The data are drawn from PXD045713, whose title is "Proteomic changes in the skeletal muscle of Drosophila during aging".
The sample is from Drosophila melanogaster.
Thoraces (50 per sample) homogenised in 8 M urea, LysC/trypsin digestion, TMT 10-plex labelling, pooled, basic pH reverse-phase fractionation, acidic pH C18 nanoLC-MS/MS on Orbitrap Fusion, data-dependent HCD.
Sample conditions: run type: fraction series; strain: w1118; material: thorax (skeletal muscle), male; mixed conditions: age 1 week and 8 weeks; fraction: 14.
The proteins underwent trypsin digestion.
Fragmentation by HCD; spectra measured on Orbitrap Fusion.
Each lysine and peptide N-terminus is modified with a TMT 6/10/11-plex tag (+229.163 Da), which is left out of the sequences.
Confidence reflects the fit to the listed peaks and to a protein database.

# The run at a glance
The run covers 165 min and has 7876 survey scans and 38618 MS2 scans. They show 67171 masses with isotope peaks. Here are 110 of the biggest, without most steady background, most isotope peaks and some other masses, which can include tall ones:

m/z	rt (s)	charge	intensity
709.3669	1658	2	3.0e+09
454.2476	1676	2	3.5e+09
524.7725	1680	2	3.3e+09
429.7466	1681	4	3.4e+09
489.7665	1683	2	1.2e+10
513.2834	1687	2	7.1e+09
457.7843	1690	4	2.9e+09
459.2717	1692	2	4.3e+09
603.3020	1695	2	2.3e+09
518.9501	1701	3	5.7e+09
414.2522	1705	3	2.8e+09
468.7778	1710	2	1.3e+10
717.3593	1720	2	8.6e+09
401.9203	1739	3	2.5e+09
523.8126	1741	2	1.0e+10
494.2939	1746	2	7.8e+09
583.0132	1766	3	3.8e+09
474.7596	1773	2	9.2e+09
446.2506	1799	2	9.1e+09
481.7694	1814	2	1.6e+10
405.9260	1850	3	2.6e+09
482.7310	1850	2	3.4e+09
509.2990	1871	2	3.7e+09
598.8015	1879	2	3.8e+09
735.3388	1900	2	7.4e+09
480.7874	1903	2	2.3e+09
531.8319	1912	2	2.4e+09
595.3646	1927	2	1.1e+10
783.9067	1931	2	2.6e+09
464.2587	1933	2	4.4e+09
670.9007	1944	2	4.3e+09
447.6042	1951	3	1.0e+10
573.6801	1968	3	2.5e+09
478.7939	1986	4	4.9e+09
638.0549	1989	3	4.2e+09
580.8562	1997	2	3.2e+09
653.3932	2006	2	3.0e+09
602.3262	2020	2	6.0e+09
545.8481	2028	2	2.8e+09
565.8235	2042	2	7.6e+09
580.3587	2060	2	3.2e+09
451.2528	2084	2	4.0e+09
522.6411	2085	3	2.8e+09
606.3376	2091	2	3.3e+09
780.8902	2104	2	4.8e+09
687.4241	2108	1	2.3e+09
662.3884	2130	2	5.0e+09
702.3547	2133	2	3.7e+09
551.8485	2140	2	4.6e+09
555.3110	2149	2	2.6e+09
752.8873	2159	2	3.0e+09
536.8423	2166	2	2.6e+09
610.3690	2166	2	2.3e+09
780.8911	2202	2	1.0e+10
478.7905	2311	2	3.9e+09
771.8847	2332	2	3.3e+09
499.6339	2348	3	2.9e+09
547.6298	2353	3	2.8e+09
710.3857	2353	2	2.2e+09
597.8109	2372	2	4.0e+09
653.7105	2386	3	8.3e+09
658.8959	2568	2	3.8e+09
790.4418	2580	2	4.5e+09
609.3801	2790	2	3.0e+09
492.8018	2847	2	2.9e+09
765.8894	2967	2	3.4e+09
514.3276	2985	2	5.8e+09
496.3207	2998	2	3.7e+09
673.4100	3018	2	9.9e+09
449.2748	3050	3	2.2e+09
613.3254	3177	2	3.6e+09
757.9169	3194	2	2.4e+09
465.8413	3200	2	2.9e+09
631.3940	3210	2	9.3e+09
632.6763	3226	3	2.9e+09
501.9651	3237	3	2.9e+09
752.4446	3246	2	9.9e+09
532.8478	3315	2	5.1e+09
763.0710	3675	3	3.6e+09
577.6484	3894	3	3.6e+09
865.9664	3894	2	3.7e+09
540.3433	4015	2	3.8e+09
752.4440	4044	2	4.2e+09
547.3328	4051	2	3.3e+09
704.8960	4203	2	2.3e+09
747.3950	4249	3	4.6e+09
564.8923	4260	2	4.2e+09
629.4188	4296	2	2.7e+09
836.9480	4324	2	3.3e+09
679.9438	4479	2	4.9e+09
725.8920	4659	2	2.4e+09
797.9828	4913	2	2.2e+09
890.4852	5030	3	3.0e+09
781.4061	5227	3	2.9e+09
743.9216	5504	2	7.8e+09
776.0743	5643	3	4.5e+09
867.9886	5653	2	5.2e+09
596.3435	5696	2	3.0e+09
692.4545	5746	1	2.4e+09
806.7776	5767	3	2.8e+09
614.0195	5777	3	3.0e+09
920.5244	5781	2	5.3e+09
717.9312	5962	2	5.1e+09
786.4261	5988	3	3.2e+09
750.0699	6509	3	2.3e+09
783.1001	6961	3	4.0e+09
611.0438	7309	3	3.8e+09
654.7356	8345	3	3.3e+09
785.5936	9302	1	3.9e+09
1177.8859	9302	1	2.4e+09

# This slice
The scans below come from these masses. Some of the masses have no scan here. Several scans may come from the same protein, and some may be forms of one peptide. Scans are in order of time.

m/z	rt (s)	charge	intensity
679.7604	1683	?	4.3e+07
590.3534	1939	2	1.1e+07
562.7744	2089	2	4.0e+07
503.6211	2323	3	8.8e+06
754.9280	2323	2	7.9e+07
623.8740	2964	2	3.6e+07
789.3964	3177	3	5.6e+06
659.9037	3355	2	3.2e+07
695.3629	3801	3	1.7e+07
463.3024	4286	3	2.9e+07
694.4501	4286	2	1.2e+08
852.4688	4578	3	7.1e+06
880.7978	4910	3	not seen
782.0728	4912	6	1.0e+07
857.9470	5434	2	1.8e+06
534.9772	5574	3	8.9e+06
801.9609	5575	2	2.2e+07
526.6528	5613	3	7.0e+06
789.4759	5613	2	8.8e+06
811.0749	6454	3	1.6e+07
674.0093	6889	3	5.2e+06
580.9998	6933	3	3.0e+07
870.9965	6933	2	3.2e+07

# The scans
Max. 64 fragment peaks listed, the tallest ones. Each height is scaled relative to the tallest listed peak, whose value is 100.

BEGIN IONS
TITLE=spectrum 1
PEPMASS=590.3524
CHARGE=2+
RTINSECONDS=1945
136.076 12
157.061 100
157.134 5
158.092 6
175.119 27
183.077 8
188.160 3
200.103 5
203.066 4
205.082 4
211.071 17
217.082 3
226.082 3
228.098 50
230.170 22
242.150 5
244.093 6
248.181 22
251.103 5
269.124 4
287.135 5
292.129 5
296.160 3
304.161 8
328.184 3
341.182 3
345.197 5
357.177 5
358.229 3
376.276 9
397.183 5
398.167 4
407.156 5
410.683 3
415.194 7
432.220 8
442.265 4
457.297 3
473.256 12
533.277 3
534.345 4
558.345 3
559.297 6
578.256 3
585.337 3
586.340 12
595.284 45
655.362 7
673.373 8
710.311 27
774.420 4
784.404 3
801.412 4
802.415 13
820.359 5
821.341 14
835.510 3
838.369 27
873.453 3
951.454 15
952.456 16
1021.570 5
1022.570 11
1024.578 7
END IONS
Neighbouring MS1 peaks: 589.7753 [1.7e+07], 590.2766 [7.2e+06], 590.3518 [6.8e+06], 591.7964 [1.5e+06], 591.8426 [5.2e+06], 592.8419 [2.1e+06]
Ions assigned: y1 +K (376.276), y3 +SA (534.345), y6 +TSL (835.510), b1 +D (345.197), b3 +TS (533.277), intact tag (230.170)
Best candidate: DTSLSAK, very likely

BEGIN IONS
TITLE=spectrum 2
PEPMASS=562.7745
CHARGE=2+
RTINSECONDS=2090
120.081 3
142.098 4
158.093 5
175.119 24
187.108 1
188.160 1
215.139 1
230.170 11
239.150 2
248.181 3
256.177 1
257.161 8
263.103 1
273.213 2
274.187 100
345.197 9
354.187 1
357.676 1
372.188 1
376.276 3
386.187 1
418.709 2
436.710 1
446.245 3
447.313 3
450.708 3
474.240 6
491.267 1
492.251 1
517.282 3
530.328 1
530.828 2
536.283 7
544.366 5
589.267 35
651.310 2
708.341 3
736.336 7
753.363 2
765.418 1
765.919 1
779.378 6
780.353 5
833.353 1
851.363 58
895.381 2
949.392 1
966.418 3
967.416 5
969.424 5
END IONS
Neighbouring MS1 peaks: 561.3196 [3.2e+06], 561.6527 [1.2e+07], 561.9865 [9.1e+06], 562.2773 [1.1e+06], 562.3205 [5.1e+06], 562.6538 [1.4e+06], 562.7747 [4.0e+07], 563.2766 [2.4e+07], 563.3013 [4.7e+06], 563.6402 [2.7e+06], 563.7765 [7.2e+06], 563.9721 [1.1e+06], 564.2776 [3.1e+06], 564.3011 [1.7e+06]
Ions assigned: y1 +R (175.119), y2 +V (274.187), y4 +FD (536.283), y5 +D (651.310), y6 +E (780.353), b1 +D (345.197), b2 +E (474.240), b3 +D (589.267), b4 +F (736.336), b5 +D (851.363), y1-NH3 (158.093), y2-H2O (256.177), y2-NH3 (257.161), y3-NH3 (372.188), b5-H2O (833.353), a2 (446.245), a4 (708.341), int(DF) (263.103), Imm-F (120.081), intact tag (230.170)
Best candidate: DEDFDVR, near certain

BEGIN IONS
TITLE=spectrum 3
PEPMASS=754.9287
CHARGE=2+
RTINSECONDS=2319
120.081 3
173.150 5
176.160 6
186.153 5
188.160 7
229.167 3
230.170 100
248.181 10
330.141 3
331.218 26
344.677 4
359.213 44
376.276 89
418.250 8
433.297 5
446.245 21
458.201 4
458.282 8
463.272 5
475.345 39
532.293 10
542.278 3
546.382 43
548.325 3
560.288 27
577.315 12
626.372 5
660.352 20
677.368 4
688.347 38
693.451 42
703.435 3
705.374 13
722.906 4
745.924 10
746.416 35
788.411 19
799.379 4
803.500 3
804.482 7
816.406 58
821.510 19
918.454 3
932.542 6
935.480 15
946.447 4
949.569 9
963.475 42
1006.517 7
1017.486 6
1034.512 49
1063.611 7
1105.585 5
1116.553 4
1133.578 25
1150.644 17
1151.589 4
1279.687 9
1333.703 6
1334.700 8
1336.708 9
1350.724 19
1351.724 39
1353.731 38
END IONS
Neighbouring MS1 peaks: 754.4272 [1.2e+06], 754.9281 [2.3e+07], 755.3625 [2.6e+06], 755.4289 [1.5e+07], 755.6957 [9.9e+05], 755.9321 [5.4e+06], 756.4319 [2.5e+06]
Ions assigned: y1 +K (376.276), y2 +V (475.345), y3 +A (546.382), y4 +F (693.451), y5 +Q (821.510), y6 +Q (949.569), y7 +N (1063.611), y8 +S (1150.644), b1 +E (359.213), b2 +S (446.245), b3 +N (560.288), b4 +Q (688.347), b5 +Q (816.406), b6 +F (963.475), b7 +A (1034.512), b8 +V (1133.578), y5-NH3 (804.482), y6-NH3 (932.542), b3-H2O (542.278), b5-NH3 (799.379), b6-NH3 (946.447), b7-NH3 (1017.486), b8-NH3 (1116.553), a1 (331.218), a2 (418.250), a3 (532.293), a4 (660.352), a5 (788.411), a6 (935.480), a7 (1006.517), a8 (1105.585), precursor-H2O 2+ (745.924), precursor-NH3 2+ (746.416), int(SNQ) (330.141), int(SNQQ) (458.201), Imm-F (120.081), intact tag (230.170)
Best candidate: ESNQQFAVK, near certain

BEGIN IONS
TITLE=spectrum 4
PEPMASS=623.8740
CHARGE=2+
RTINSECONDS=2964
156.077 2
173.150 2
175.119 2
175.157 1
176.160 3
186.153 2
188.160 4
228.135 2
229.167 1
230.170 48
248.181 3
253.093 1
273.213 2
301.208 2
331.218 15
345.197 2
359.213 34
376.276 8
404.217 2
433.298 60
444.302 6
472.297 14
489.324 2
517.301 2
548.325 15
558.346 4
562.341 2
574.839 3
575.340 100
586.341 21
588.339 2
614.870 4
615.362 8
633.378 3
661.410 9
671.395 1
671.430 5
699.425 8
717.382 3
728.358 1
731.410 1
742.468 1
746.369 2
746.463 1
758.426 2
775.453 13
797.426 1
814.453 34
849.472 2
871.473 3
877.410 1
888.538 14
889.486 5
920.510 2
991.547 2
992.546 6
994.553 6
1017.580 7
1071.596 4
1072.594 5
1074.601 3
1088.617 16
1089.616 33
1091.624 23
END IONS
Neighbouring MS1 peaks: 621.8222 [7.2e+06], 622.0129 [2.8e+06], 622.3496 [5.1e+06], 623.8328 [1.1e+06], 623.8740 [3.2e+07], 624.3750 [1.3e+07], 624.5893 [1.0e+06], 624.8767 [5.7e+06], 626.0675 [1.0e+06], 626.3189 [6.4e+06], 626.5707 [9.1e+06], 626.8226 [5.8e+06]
Ions assigned: y1 +K (376.276), y2 +G (433.298), y3 +D (548.325), y4 +I (661.410), y5 +N (775.453), y6 +I (888.538), b1 +E (359.213), b2 +I (472.297), b3 +N (586.341), b4 +I (699.425), b5 +D (814.453), b6 +G (871.473), y5-NH3 (758.426), b5-NH3 (797.426), a1 (331.218), a2 (444.302), a3 (558.346), a4 (671.430), precursor-H2O 2+ (614.870), precursor-NH3 2+ (615.362), int(IN) (228.135), intact tag (230.170)
Best candidate: EINIDGK, likely or ELNLDGK, long shot
The I/L forms fit the peaks equally well.

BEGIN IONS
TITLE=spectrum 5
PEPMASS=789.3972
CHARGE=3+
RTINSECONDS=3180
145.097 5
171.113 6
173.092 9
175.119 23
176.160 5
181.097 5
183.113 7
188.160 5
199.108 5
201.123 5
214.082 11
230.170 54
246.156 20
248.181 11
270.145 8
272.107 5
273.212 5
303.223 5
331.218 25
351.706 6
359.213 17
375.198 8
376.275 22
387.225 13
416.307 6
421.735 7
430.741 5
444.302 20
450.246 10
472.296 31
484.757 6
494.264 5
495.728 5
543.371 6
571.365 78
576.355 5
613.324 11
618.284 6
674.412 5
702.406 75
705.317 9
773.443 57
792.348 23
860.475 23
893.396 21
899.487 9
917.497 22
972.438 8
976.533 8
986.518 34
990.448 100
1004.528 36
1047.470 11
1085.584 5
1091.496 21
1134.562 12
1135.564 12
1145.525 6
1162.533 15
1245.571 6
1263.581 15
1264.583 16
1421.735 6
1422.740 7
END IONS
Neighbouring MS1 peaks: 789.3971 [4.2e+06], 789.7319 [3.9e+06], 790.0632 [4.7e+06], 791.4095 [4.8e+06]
Ions assigned: y1 +R (175.119), y2 +A (246.156), y3 +E (375.198), y5 +NE (618.284), y6 +S (705.317), y7 +S (792.348), y8 +T (893.396), y9 +P (990.448), y9 2+ (495.728), y10 +T (1091.496), y11 +A (1162.533), y12 +T (1263.581), b1 +E (359.213), b2 +L (472.296), b3 +V (571.365), b4 +M (702.406), b5 +A (773.443), b6 +S (860.475), b7 +G (917.497), b8 +S (1004.528), y9-H2O (972.438), y12-H2O (1245.571), b7-H2O (899.487), b8-H2O (986.518), b9-H2O (1085.584), a1 (331.218), a2 (444.302), a3 (543.371), a4 (674.412), a8 (976.533), int(TA-CO) (145.097), int(TP-CO) (171.113), int(TA) (173.092), int(TP-H2O) (181.097), int(VT-H2O) (183.113), int(TP) (199.108), int(VT) (201.123), int(ATP) (270.145), intact tag (230.170), y12 isotope (1264.583)
Best candidate: ELVMASGSVTATPTSSNEEAR, near certain

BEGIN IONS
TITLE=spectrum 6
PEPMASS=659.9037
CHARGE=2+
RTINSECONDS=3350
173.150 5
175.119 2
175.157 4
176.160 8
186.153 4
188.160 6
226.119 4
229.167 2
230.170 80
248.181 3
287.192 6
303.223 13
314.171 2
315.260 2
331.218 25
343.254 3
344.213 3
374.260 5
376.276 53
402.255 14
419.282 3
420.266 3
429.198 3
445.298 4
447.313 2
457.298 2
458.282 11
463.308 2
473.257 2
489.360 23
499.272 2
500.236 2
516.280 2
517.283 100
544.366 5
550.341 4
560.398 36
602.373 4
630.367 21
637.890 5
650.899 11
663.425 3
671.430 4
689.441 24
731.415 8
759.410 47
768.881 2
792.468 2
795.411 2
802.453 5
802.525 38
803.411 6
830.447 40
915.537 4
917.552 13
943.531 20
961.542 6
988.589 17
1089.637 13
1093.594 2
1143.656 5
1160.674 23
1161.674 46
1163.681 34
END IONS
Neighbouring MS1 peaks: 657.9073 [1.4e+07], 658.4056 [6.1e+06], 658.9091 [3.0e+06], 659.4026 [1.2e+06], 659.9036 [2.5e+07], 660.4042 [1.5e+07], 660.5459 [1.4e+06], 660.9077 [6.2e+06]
Ions assigned: y1 +K (376.276), y2 +L (489.360), y3 +A (560.398), y4 +E (689.441), y5 +I (802.525), y6 +D (917.552), y7 +A (988.589), b1 +T (331.218), b2 +A (402.255), b3 +D (517.283), b4 +I (630.367), b5 +E (759.410), b6 +A (830.447), b7 +L (943.531), y4-H2O (671.430), b3-H2O (499.272), a1 (303.223), a2 (374.260), a4 (602.373), a5 (731.415), a6 (802.453), a7 (915.537), precursor-H2O 2+ (650.899), int(IEA) (314.171), int(ADIE) (429.198), intact tag (230.170)
Best candidate: TADIEALK, near certain

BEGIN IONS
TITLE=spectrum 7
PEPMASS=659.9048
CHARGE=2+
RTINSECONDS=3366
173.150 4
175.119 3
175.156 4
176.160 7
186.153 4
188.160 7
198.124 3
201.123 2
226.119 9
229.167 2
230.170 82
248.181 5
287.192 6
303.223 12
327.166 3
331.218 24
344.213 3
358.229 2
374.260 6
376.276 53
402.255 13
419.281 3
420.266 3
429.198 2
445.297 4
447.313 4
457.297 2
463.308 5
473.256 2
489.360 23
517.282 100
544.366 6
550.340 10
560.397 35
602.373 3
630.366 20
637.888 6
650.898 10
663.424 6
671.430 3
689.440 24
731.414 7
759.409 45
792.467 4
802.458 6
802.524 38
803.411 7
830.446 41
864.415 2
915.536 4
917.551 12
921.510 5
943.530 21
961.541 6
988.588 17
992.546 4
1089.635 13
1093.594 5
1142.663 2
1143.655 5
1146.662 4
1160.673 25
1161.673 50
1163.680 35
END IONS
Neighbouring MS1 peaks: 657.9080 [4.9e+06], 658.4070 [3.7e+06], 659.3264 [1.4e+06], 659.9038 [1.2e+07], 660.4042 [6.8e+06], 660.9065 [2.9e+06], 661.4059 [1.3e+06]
The same precursor as scan 6 and at about the same time. The peaks in common include that scan's b7, y1, y2, y3, y4, y5, y6 and y7.
Ions assigned: y1 +K (376.276), y2 +L (489.360), y3 +A (560.397), y4 +E (689.440), y5 +I (802.524), y6 +D (917.551), y7 +A (988.588), b1 +T (331.218), b2 +A (402.255), b3 +D (517.282), b4 +I (630.366), b5 +E (759.409), b6 +A (830.446), b7 +L (943.530), y4-H2O (671.430), a1 (303.223), a2 (374.260), a4 (602.373), a5 (731.414), a7 (915.536), precursor-H2O 2+ (650.898), int(ADIE) (429.198), intact tag (230.170)
Best candidate: TADIEALK, near certain

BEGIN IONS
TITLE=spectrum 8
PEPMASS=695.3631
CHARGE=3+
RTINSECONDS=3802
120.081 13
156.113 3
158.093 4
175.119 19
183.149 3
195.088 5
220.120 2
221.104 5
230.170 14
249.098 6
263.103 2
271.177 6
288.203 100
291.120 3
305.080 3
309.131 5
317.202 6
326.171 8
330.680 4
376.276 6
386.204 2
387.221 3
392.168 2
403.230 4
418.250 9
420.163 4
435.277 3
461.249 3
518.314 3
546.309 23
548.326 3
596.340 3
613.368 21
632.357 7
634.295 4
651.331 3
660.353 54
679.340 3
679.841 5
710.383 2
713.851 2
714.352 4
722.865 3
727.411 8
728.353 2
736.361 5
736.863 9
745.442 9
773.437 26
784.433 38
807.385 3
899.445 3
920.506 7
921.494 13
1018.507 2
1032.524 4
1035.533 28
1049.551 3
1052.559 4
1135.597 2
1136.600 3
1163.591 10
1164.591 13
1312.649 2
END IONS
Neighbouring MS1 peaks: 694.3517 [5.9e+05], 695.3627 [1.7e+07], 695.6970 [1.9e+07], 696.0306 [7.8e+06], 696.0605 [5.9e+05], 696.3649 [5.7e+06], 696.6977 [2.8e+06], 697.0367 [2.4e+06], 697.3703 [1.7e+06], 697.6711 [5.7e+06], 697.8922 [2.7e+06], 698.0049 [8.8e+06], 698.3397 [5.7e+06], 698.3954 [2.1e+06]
Ions assigned: y1 +R (175.119), y2 +L (288.203), y3 +D (403.230), y5 +PI (613.368), y6 +N (727.411), y7 +G (784.433), y8 +H (921.494), y8 2+ (461.249), y9 +Q (1049.551), b1 +S (317.202), b2 +T (418.250), b3 +Q (546.309), b4 +N (660.353), b5 +L (773.437), b6 +F (920.506), b7 +D (1035.533), b8 +Q (1163.591), b10 2+ +HG (679.340), b11 2+ +N (736.361), y1-NH3 (158.093), y2-NH3 (271.177), y3-NH3 (386.204), y5-NH3 (596.340), y6-NH3 (710.383), y9-NH3 (1032.524), b7-NH3 (1018.507), a3 (518.314), a4 (632.357), a5 (745.442), a8 (1135.597), int(HG) (195.088), int(FD) (263.103), int(HGN) (309.131), int(PID) (326.171), Imm-F (120.081), intact tag (230.170), b10 2+ isotope (679.841), a8 isotope (1136.600), b8 isotope (1164.591)
Best candidate: STQNLFDQHGNPIDLR, near certain

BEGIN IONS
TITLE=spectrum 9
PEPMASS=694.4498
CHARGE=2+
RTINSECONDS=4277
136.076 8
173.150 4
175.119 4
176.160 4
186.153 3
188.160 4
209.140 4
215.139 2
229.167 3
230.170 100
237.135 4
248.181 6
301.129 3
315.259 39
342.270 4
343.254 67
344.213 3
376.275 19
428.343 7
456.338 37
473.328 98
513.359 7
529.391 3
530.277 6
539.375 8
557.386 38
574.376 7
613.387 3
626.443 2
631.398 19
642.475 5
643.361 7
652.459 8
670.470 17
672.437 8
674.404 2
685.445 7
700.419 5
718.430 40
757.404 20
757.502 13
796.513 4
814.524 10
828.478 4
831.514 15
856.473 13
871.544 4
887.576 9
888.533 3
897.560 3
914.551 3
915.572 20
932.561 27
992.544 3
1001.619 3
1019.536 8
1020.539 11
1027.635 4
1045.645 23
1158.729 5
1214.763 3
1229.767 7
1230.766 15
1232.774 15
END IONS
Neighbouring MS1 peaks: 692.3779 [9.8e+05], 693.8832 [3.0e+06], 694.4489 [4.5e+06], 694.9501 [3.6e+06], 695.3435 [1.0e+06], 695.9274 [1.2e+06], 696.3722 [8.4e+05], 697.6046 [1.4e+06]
Ions assigned: y1 +K (376.275), y2 +P (473.328), y3 +T (574.376), y4 +G (631.398), y5 +S (718.430), y6 +I (831.514), y7 +T (932.561), y8 +I (1045.645), b1 +I (343.254), b2 +I (456.338), b3 +T (557.386), b4 +I (670.470), b5 +S (757.502), b6 +G (814.524), b7 +T (915.572), y4-H2O (613.387), y5-H2O (700.419), y7-H2O (914.551), y8-H2O (1027.635), b3-H2O (539.375), b4-H2O (652.459), b6-H2O (796.513), b7-H2O (897.560), a1 (315.259), a2 (428.343), a3 (529.391), a4 (642.475), a7 (887.576), precursor-H2O 2+ (685.445), int(IT) (215.139), intact tag (230.170)
Best candidate: IITISGTPK, near certain

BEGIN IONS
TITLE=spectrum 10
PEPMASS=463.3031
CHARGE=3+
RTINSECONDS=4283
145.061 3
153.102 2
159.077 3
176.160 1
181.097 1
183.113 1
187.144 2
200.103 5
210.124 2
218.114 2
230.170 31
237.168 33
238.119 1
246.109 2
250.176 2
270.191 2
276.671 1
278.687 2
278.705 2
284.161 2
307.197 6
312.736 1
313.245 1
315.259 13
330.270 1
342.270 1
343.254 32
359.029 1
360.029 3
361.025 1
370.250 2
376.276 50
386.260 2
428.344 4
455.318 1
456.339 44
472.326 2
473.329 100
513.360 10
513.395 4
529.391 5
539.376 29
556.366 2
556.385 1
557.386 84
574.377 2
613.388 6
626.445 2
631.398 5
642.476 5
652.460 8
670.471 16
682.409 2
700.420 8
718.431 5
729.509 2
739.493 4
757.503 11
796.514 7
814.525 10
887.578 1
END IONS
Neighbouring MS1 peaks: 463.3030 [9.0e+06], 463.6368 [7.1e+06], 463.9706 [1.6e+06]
The same neutral mass as scan 9, at another charge and at about the same time. The peaks in common include that scan's b4, b5, b6, y1, y2, y3, y4 and y5.
Ions assigned: y1 +K (376.276), y2 +P (473.329), y2 2+ (237.168), y3 +T (574.377), y4 +G (631.398), y5 +S (718.431), b1 +I (343.254), b2 +I (456.339), b3 +T (557.386), b4 +I (670.471), b5 +S (757.503), b6 +G (814.525), y2-H2O (455.318), y3-H2O (556.366), y3-H2O 2+ (278.687), y4-H2O (613.388), y4-H2O 2+ (307.197), y5-H2O (700.420), b3-H2O (539.376), b4-H2O (652.460), b5-H2O (739.493), b6-H2O (796.514), a1 (315.259), a2 (428.344), a3 (529.391), a4 (642.476), a5 (729.509), int(SG) (145.061), int(GT) (159.077), int(SGT) (246.109), intact tag (230.170)
Best candidate: IITISGTPK, near certain

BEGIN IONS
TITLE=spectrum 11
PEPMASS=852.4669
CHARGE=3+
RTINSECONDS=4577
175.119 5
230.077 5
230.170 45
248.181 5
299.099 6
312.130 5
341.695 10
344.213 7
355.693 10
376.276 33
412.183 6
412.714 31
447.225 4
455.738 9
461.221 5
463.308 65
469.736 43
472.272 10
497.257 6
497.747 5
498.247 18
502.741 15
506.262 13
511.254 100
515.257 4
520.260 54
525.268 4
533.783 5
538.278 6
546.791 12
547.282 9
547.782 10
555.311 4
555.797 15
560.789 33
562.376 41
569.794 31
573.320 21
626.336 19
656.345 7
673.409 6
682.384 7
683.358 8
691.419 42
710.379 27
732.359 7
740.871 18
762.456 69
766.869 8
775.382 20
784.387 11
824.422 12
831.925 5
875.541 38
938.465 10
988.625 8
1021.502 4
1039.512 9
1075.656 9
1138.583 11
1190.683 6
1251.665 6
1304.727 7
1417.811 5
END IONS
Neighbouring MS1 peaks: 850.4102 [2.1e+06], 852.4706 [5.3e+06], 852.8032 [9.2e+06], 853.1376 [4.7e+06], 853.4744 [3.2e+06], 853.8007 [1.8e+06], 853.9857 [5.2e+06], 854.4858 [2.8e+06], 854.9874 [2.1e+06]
Ions assigned: y1 +K (376.276), y2 +S (463.308), y3 +V (562.376), y4 +E (691.419), y5 +A (762.456), y6 +L (875.541), y7 +L (988.625), y8 +S (1075.656), y9 +D (1190.683), y10 +N (1304.727), y11 +I (1417.811), b1 +N (344.213), b2 +Q (472.272), b3 +T (573.320), b4 +H (710.379), b4 2+ (355.693), b5 +N (824.422), b5 2+ (412.714), b6 +N (938.465), b6 2+ (469.736), b7 +T (1039.512), b7 2+ (520.260), b8 +V (1138.583), b8 2+ (569.794), b9 +I (1251.665), b9 2+ (626.336), b10 2+ +N (683.358), b11 2+ +D (740.871), b12 2+ +S (784.387), y4-H2O (673.409), b3-H2O (555.311), b6-NH3 2+ (461.221), b7-H2O (1021.502), b7-H2O 2+ (511.254), b8-H2O 2+ (560.789), b11-NH3 2+ (732.359), b12-H2O 2+ (775.382), b13-H2O 2+ (831.925), a4 (682.384), int(ND) (230.077), intact tag (230.170)
Best candidate: NQTHNNTVINDSLLAEVSK, near certain

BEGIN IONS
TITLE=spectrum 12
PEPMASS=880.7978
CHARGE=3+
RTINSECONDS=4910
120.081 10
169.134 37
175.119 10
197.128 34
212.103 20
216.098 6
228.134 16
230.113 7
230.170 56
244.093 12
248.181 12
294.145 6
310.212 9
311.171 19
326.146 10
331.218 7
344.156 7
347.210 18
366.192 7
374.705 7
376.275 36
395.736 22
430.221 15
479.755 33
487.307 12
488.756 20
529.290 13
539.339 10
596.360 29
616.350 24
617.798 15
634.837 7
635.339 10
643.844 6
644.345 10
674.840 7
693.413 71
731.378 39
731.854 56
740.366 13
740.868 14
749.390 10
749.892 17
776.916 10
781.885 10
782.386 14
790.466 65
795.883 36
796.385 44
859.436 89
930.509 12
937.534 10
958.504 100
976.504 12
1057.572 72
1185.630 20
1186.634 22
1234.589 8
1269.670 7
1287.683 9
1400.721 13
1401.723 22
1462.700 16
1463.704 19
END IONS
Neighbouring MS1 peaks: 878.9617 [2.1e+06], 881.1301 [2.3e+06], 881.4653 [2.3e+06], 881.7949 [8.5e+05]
Ions assigned: y1 +K (376.275), y2 +Y (539.339), y3 +G (596.360), y4 +P (693.413), y4 2+ (347.210), y5 +P (790.466), y5 2+ (395.736), y6 +F (937.534), b6 (976.504), b6 2+ (488.756), b8 +EE (1234.589), b8 2+ (617.798), b10 +LD (1462.700), b10 2+ (731.854), b11 2+ +Q (795.883), b6-H2O 2+ (479.755), int(DQ-CO) (216.098), int(DQ) (244.093), Imm-F (120.081), intact tag (230.170), b11 2+ isotope (796.385), b10 isotope (1463.704)
Best candidate: NRPYTDEELDQIFPPGYK, near certain

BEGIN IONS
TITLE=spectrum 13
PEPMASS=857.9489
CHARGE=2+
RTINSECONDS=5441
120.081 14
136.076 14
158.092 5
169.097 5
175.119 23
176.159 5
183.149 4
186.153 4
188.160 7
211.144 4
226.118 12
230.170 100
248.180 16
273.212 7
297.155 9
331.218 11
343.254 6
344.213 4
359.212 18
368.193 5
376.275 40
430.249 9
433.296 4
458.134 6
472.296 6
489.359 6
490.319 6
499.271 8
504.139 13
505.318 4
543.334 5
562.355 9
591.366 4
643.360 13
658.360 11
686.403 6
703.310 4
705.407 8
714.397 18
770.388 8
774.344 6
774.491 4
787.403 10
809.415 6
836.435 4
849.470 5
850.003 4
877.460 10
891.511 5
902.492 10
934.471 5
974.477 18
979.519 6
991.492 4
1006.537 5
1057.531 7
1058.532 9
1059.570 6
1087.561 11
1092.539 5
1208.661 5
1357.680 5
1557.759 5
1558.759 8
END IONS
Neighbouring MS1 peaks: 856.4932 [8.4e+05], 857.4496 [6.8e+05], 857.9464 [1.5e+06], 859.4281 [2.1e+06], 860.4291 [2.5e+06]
Ions assigned: y1 +R (175.119), y9 (1057.531), b1 +E (359.212), b2 +A (430.249), b3 +L (543.334), b4 +D (658.360), b5 +E (787.403), b6 +F (934.471), b7 +G (991.492), b8 +T (1092.539), y1-NH3 (158.092), a1 (331.218), Imm-F (120.081), intact tag (230.170)
Best candidate: EALDEFGTFVTTR, near certain

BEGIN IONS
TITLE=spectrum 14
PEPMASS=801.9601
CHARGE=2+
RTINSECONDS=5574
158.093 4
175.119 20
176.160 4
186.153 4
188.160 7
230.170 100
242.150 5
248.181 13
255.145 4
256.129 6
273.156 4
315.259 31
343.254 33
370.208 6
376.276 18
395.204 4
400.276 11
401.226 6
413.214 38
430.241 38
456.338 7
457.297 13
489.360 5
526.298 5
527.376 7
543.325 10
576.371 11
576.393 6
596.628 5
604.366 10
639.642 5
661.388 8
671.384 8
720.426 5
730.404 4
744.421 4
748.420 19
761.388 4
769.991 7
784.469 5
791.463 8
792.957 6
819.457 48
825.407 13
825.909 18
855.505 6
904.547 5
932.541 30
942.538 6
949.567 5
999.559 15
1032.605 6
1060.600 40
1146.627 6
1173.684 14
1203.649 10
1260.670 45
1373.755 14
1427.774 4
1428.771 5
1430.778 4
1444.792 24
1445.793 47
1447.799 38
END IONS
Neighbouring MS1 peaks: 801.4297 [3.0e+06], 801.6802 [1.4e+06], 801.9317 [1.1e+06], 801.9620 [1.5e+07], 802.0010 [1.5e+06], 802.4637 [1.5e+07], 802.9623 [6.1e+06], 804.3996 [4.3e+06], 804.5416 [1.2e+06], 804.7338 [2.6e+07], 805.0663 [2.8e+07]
Ions assigned: y1 +R (175.119), y4 +PGT (430.241), y5 +L (543.325), y6 +Q (671.384), y7 +I (784.469), y8 +A (855.505), y9 +S (942.538), y10 +G (999.559), y11 +F (1146.627), y12 +G (1203.649), y13 +G (1260.670), b1 +L (343.254), b2 +G (400.276), b3 +G (457.297), b4 +F (604.366), b5 +G (661.388), b6 +S (748.420), b7 +A (819.457), b8 +I (932.541), b9 +Q (1060.600), b10 +L (1173.684), y1-NH3 (158.093), y4-NH3 (413.214), y5-NH3 (526.298), b6-H2O (730.404), a1 (315.259), a4 (576.371), a6 (720.426), a7 (791.463), a8 (904.547), a9 (1032.605), precursor-H2O 2+ (792.957), int(IQ) (242.150), int(PGT) (256.129), intact tag (230.170)
Best candidate: LGGFGSAIQLPGTR, near certain

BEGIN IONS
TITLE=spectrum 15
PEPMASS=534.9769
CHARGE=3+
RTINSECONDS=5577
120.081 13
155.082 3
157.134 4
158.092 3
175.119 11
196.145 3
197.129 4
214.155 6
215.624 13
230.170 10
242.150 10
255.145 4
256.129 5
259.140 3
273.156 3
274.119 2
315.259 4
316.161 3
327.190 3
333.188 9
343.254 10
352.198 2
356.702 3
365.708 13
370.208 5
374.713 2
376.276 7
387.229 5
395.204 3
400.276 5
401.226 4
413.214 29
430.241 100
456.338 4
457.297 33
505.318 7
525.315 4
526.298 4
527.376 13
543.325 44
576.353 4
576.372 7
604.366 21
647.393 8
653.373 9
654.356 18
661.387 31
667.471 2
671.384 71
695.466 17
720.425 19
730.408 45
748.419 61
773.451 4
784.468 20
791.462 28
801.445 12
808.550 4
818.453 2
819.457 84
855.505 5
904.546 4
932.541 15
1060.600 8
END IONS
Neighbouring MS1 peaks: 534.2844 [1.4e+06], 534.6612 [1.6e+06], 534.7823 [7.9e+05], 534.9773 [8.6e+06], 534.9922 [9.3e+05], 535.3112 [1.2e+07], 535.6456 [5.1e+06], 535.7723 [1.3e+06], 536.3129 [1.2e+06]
Same neutral mass as scan 14, in a different charge state and at about the same time. Recurring here: that scan's b8, b9, y1, y4, y5, y6, y7 and y8.
Ions assigned: y1 +R (175.119), y3 +GT (333.188), y4 +P (430.241), y4 2+ (215.624), y5 +L (543.325), y6 +Q (671.384), y7 +I (784.468), y8 +A (855.505), b1 +L (343.254), b2 +G (400.276), b3 +G (457.297), b4 +F (604.366), b5 +G (661.387), b6 +S (748.419), b7 +A (819.457), b8 +I (932.541), b9 +Q (1060.600), y1-NH3 (158.092), y2-NH3 (259.140), y3-NH3 (316.161), y4-NH3 (413.214), y5-H2O (525.315), y5-NH3 (526.298), y6-H2O (653.373), y6-NH3 (654.356), y6-H2O 2+ (327.190), b6-H2O (730.408), b7-H2O (801.445), a1 (315.259), a4 (576.372), a6 (720.425), a7 (791.462), a8 (904.546), int(PG) (155.082), int(IQ-CO) (214.155), int(IQ) (242.150), int(PGT) (256.129), Imm-F (120.081), intact tag (230.170)
Best candidate: LGGFGSAIQLPGTR, near certain

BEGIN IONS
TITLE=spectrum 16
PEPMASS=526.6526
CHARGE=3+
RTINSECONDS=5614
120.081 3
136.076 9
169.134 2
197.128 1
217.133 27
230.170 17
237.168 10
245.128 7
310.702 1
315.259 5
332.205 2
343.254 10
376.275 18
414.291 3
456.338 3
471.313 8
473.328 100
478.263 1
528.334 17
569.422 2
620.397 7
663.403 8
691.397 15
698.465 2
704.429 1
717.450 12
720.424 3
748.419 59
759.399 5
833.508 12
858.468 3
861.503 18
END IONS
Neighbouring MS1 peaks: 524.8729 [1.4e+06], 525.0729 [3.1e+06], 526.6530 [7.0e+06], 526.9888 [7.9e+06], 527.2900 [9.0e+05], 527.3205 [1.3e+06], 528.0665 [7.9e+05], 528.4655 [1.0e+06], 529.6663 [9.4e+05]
Ions assigned: y1 +K (376.275), y2 +P (473.328), y2 2+ (237.168), y3 +F (620.397), y3 2+ (310.702), y4 +P (717.450), b1 +I (343.254), b2 +Q (471.313), b3 +G (528.334), b4 +Y (691.397), b5 +G (748.419), b6 +L (861.503), a1 (315.259), a4 (663.403), a5 (720.424), a6 (833.508), int(PF-CO) (217.133), int(PF) (245.128), Imm-F (120.081), Imm-Y (136.076), intact tag (230.170)
Best candidate: IQGYGLPFPK, near certain

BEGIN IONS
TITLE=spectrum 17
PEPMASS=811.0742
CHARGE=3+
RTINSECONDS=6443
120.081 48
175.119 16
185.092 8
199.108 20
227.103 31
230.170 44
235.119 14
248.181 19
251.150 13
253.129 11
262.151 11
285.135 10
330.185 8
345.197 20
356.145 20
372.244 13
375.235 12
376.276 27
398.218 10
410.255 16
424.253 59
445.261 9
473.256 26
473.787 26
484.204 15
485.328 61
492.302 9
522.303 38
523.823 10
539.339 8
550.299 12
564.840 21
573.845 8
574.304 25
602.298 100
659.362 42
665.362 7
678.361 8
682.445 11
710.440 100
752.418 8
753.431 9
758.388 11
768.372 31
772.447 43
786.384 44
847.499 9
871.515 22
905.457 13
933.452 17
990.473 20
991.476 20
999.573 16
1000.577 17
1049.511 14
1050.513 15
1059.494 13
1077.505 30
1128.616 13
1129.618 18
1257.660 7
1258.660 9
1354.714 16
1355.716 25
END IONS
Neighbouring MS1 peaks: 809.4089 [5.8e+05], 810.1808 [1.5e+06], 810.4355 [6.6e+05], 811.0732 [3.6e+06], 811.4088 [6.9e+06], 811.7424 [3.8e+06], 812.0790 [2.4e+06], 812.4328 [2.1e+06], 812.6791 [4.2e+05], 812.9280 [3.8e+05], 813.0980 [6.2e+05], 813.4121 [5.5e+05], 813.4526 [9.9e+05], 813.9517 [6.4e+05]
Ions assigned: y1 +R (175.119), y2 +S (262.151), y3 +L (375.235), y4 +F (522.303), y5 +H (659.362), y5 2+ (330.185), y6 +L (772.447), y7 +V (871.515), y8 +Q (999.573), y9 +E (1128.616), y10 +E (1257.660), y11 +P (1354.714), b1 +D (345.197), b2 +Q (473.256), b3 +E (602.298), b5 +PS (786.384), b6 +F (933.452), b7 +G (990.473), b8 +S (1077.505), b5-H2O (768.372), b8-H2O (1059.494), a2 (445.261), a3 (574.304), a5 (758.388), a6 (905.457), a8 (1049.511), int(PS) (185.092), int(EP-CO) (199.108), int(EP) (227.103), int(LH) (251.150), int(HF) (285.135), int(PEE) (356.145), int(LHF) (398.218), int(PEEQ) (484.204), Imm-F (120.081), intact tag (230.170), b7 isotope (991.476), y8 isotope (1000.577), a8 isotope (1050.513), y9 isotope (1129.618), y10 isotope (1258.660), y11 isotope (1355.716)
Best candidate: DQEPSFGSPEEQVLHFLSR, near certain

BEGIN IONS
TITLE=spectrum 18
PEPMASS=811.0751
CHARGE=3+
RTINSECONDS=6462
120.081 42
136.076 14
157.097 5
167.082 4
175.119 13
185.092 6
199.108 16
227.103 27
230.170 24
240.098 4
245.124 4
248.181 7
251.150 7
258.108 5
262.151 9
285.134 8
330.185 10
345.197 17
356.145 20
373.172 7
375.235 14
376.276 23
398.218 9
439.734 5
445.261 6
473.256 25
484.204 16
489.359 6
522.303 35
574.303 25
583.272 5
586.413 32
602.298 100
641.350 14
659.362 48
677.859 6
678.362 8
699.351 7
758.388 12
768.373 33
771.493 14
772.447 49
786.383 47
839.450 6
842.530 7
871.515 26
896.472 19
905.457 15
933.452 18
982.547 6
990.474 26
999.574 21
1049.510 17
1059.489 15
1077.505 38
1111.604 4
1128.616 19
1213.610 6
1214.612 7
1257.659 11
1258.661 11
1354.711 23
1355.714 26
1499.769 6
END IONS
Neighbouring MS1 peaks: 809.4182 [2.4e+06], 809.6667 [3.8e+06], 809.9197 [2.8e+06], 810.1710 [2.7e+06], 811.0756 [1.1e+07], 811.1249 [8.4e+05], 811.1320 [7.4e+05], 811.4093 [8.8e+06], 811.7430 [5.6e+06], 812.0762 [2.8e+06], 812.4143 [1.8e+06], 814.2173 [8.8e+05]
Same precursor as scan 17 and at about the same time. The peaks in common include that scan's y5, y5 2+, y6, y7, y8, y9, y10 and y11.
Ions assigned: y1 +R (175.119), y2 +S (262.151), y3 +L (375.235), y4 +F (522.303), y5 +H (659.362), y5 2+ (330.185), y6 +L (772.447), y7 +V (871.515), y8 +Q (999.574), y9 +E (1128.616), y10 +E (1257.659), y11 +P (1354.711), y11 2+ (677.859), b1 +D (345.197), b2 +Q (473.256), b3 +E (602.298), b4 +P (699.351), b5 +S (786.383), b6 +F (933.452), b7 +G (990.474), b8 +S (1077.505), y2-NH3 (245.124), y5-H2O (641.350), y8-NH3 (982.547), b5-H2O (768.373), b8-H2O (1059.489), a2 (445.261), a3 (574.303), a5 (758.388), a6 (905.457), a8 (1049.510), int(PS-CO) (157.097), int(PS-H2O) (167.082), int(PS) (185.092), int(EP-CO) (199.108), int(EP) (227.103), int(QE-H2O) (240.098), int(LH) (251.150), int(QE) (258.108), int(HF) (285.134), int(PEE) (356.145), int(LHF) (398.218), int(PEEQ) (484.204), int(PEEQV) (583.272), Imm-F (120.081), intact tag (230.170), y11 2+ isotope (678.362), y10 isotope (1258.661), y11 isotope (1355.714)
Best candidate: DQEPSFGSPEEQVLHFLSR, near certain

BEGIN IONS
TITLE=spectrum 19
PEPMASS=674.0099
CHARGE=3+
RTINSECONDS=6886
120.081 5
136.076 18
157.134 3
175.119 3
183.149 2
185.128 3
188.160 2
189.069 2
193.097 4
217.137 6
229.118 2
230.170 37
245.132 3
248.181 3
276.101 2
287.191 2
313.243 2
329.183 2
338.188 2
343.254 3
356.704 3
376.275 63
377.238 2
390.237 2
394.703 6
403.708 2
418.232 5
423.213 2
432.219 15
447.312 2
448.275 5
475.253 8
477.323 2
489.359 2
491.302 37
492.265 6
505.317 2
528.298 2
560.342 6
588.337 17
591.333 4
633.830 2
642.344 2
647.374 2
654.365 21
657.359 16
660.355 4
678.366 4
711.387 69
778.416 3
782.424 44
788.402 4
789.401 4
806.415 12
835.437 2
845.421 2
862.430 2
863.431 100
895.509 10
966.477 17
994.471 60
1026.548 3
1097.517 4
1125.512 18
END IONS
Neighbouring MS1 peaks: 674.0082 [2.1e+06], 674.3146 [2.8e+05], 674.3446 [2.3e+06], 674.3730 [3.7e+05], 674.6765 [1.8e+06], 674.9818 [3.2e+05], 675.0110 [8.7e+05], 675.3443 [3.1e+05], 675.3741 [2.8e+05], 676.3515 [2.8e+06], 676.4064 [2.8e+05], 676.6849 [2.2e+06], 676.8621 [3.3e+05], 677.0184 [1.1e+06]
Ions assigned: y1 +K (376.275), y2 +D (491.302), y3 +Y (654.365), y4 +G (711.387), y5 +A (782.424), y6 +L (895.509), y7 +M (1026.548), b1 +G (287.191), b2 +M (418.232), b3 +G (475.253), b4 +L (588.337), b6 +SM (806.415), b7 +G (863.431), b8 +M (994.471), b9 +M (1125.512), b5-H2O (657.359), b6-H2O (788.402), b7-H2O (845.421), a2 (390.237), a4 (560.342), a6 (778.416), a7 (835.437), a8 (966.477), a9 (1097.517), int(LA-CO) (157.134), int(LA) (185.128), int(MG) (189.069), int(ML-CO) (217.137), int(ML) (245.132), int(SMG) (276.101), Imm-Y (136.076), intact tag (230.170), b6-H2O isotope (789.401)
Best candidate: GMGLSMGMMLAGYDK, near certain

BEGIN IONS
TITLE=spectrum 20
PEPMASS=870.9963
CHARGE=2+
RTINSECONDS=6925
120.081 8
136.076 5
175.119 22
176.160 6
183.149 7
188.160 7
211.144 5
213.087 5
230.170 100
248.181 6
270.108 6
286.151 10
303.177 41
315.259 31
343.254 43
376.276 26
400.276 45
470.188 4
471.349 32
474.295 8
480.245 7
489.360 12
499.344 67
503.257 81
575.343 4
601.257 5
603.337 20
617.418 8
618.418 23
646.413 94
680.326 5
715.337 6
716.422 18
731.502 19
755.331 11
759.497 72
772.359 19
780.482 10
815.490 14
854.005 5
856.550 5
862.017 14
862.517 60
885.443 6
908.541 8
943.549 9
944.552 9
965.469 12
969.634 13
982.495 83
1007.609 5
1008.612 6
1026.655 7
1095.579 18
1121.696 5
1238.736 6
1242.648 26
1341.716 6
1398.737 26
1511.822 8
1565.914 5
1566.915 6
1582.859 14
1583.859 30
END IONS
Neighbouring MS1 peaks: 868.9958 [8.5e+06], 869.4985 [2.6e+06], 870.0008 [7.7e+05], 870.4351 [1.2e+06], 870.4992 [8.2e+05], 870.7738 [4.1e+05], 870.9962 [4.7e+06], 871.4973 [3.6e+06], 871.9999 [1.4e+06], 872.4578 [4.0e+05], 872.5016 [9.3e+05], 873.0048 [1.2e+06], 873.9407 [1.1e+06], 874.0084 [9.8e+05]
Ions assigned: y1 +R (175.119), y2 +Q (303.177), y4 +AE (503.257), y6 +PD (715.337), y7 +G (772.359), y8 +I (885.443), y9 +P (982.495), y10 +L (1095.579), y11 +F (1242.648), y12 +V (1341.716), y13 +G (1398.737), b1 +L (343.254), b2 +G (400.276), b3 +V (499.344), b4 +F (646.413), b5 +L (759.497), b6 +P (856.550), b7 +I (969.634), b8 +G (1026.655), b10 +PD (1238.736), y2-NH3 (286.151), y5-NH3 (601.257), y7-NH3 (755.331), y9-NH3 (965.469), a1 (315.259), a3 (471.349), a4 (618.418), a5 (731.502), int(LP-CO) (183.149), int(LP) (211.144), int(PD) (213.087), int(GPD) (270.108), int(PIGPD) (480.245), Imm-F (120.081), intact tag (230.170)
Best candidate: LGVFLPIGPDAEQR, near certain

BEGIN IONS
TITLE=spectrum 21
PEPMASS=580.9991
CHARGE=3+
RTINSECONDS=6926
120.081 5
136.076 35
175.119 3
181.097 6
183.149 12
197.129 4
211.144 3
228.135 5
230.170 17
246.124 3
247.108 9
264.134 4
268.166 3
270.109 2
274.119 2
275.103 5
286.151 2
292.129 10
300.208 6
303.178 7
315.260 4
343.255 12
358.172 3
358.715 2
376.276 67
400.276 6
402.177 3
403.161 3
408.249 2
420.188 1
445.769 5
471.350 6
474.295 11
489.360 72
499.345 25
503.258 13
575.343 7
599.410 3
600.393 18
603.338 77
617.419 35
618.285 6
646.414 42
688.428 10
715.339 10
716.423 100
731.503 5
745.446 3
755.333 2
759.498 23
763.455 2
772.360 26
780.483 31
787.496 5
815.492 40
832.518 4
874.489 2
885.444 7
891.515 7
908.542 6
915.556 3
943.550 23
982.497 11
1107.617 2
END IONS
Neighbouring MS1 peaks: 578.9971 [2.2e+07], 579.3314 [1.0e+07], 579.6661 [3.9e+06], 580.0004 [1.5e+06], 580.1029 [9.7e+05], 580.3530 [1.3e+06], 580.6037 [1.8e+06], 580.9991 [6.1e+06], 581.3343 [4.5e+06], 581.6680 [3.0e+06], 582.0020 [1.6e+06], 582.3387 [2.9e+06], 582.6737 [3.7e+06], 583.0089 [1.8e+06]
Same neutral mass as scan 20, at another charge and at about the same time. Recurring here: scan 20's b5, y1, y2, y4, y6, y7, y8 and y9.
Ions assigned: y1 +R (175.119), y2 +Q (303.178), y4 +AE (503.258), y5 +D (618.285), y6 +P (715.339), y6 2+ (358.172), y7 +G (772.360), y8 +I (885.444), y9 +P (982.497), b1 +L (343.255), b2 +G (400.276), b3 +V (499.345), b4 +F (646.414), b5 +L (759.498), y2-NH3 (286.151), y7-NH3 (755.333), a1 (315.260), a3 (471.350), a5 (731.503), int(PIG) (268.166), int(GPD) (270.109), Imm-F (120.081), intact tag (230.170)
Best candidate: LGVFLPIGPDAEQR, near certain

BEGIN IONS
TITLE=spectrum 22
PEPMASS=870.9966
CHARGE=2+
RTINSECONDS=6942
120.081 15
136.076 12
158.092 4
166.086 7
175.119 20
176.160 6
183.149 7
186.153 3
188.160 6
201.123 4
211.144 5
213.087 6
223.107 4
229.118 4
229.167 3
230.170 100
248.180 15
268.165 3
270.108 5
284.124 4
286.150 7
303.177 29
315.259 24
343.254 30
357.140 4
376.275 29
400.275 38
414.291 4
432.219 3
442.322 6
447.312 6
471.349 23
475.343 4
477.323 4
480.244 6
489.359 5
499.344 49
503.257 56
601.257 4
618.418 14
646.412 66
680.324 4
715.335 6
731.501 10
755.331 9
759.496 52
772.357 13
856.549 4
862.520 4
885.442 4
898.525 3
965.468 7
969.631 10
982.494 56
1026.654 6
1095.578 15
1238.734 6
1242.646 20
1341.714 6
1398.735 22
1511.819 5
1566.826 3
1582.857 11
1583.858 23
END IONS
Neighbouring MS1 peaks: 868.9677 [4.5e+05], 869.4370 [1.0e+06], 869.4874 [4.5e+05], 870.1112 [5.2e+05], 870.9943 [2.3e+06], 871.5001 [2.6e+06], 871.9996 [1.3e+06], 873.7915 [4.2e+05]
Same precursor as scan 20 and at about the same time. Shared peaks include that scan's y6, y7, y8, y9, y10, y11, y12 and y13.
Ions assigned: y1 +R (175.119), y2 +Q (303.177), y3 +E (432.219), y4 +A (503.257), y6 +PD (715.335), y7 +G (772.357), y8 +I (885.442), y9 +P (982.494), y10 +L (1095.578), y11 +F (1242.646), y12 +V (1341.714), y13 +G (1398.735), b1 +L (343.254), b2 +G (400.275), b3 +V (499.344), b4 +F (646.412), b5 +L (759.496), b6 +P (856.549), b7 +I (969.631), b8 +G (1026.654), b10 +PD (1238.734), y1-NH3 (158.092), y2-NH3 (286.150), y5-NH3 (601.257), y7-NH3 (755.331), y9-NH3 (965.468), a1 (315.259), a3 (471.349), a4 (618.418), a5 (731.501), int(LP-CO) (183.149), int(LP) (211.144), int(PD) (213.087), int(PIG) (268.165), int(GPD) (270.108), int(PDA) (284.124), int(PIGPD) (480.244), Imm-F (120.081), intact tag (230.170)
Best candidate: LGVFLPIGPDAEQR, near certain

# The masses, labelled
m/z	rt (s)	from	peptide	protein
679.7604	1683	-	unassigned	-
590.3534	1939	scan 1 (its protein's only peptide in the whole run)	DTSLSAK	zye (rests on one peptide)
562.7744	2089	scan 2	DEDFDVR	HnRNP-K
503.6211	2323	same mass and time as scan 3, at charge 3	ESNQQFAVK	CASK
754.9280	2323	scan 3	ESNQQFAVK	CASK
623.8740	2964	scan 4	EINIDGK (I or L uncertain)	Uncharacterized protein, isoform B (M9PHI8) (or a close relative)
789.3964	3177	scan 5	ELVMASGSVTATPTSSNEEAR	Uncharacterized protein, isoform B (M9PHI8)
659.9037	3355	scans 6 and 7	TADIEALK	cmb
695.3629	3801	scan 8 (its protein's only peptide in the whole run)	STQNLFDQHGNPIDLR	mdy (rests on one peptide)
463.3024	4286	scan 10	IITISGTPK	HnRNP-K
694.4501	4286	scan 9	IITISGTPK	HnRNP-K
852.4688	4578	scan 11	NQTHNNTVINDSLLAEVSK	cmb
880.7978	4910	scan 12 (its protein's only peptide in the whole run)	NRPYTDEELDQIFPPGYK	Sf3b1 (rests on one peptide)
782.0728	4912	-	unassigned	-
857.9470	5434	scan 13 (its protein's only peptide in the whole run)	EALDEFGTFVTTR	Guanylate cyclase (Q9VF17) (rests on one peptide)
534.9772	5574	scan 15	LGGFGSAIQLPGTR	CASK
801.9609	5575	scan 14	LGGFGSAIQLPGTR	CASK
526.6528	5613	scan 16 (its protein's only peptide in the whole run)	IQGYGLPFPK	FI02090p (Q9VPY9) (rests on one peptide)
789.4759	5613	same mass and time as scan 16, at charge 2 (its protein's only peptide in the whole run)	IQGYGLPFPK	FI02090p (Q9VPY9) (rests on one peptide)
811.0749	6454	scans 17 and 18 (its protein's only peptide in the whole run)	DQEPSFGSPEEQVLHFLSR	stol (rests on one peptide)
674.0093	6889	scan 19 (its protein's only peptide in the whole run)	GMGLSMGMMLAGYDK	Prosbeta5 (rests on one peptide)
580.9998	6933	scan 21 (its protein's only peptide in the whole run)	LGVFLPIGPDAEQR	pinta (rests on one peptide)
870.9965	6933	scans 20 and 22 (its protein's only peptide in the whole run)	LGVFLPIGPDAEQR	pinta (rests on one peptide)

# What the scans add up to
- Scans 2, 9 and 10: 2 peptides of Bancal protein (HnRNP-K, Q7KHL0). These scans cover residues 92-98 and 467-475 of its 508 residues.
- Scans 3, 14 and 15: 2 peptides of Peripheral plasma membrane protein CASK (CASK, Q24210). These scans cover residues 33-41 and 160-173 of its 898 residues.
- Scans 4 and 5: 2 peptides of Uncharacterized protein, isoform B (CG32543, M9PHI8). These scans cover residues 564-570 and 1195-1215 of its 1280 residues. 1 of the peptides could also come from a close relative.
- Scans 6, 7 and 11: 2 peptides of Combover, isoform A (cmb, Q9VU76). These scans cover residues 535-542 and 1496-1514 of its 1657 residues.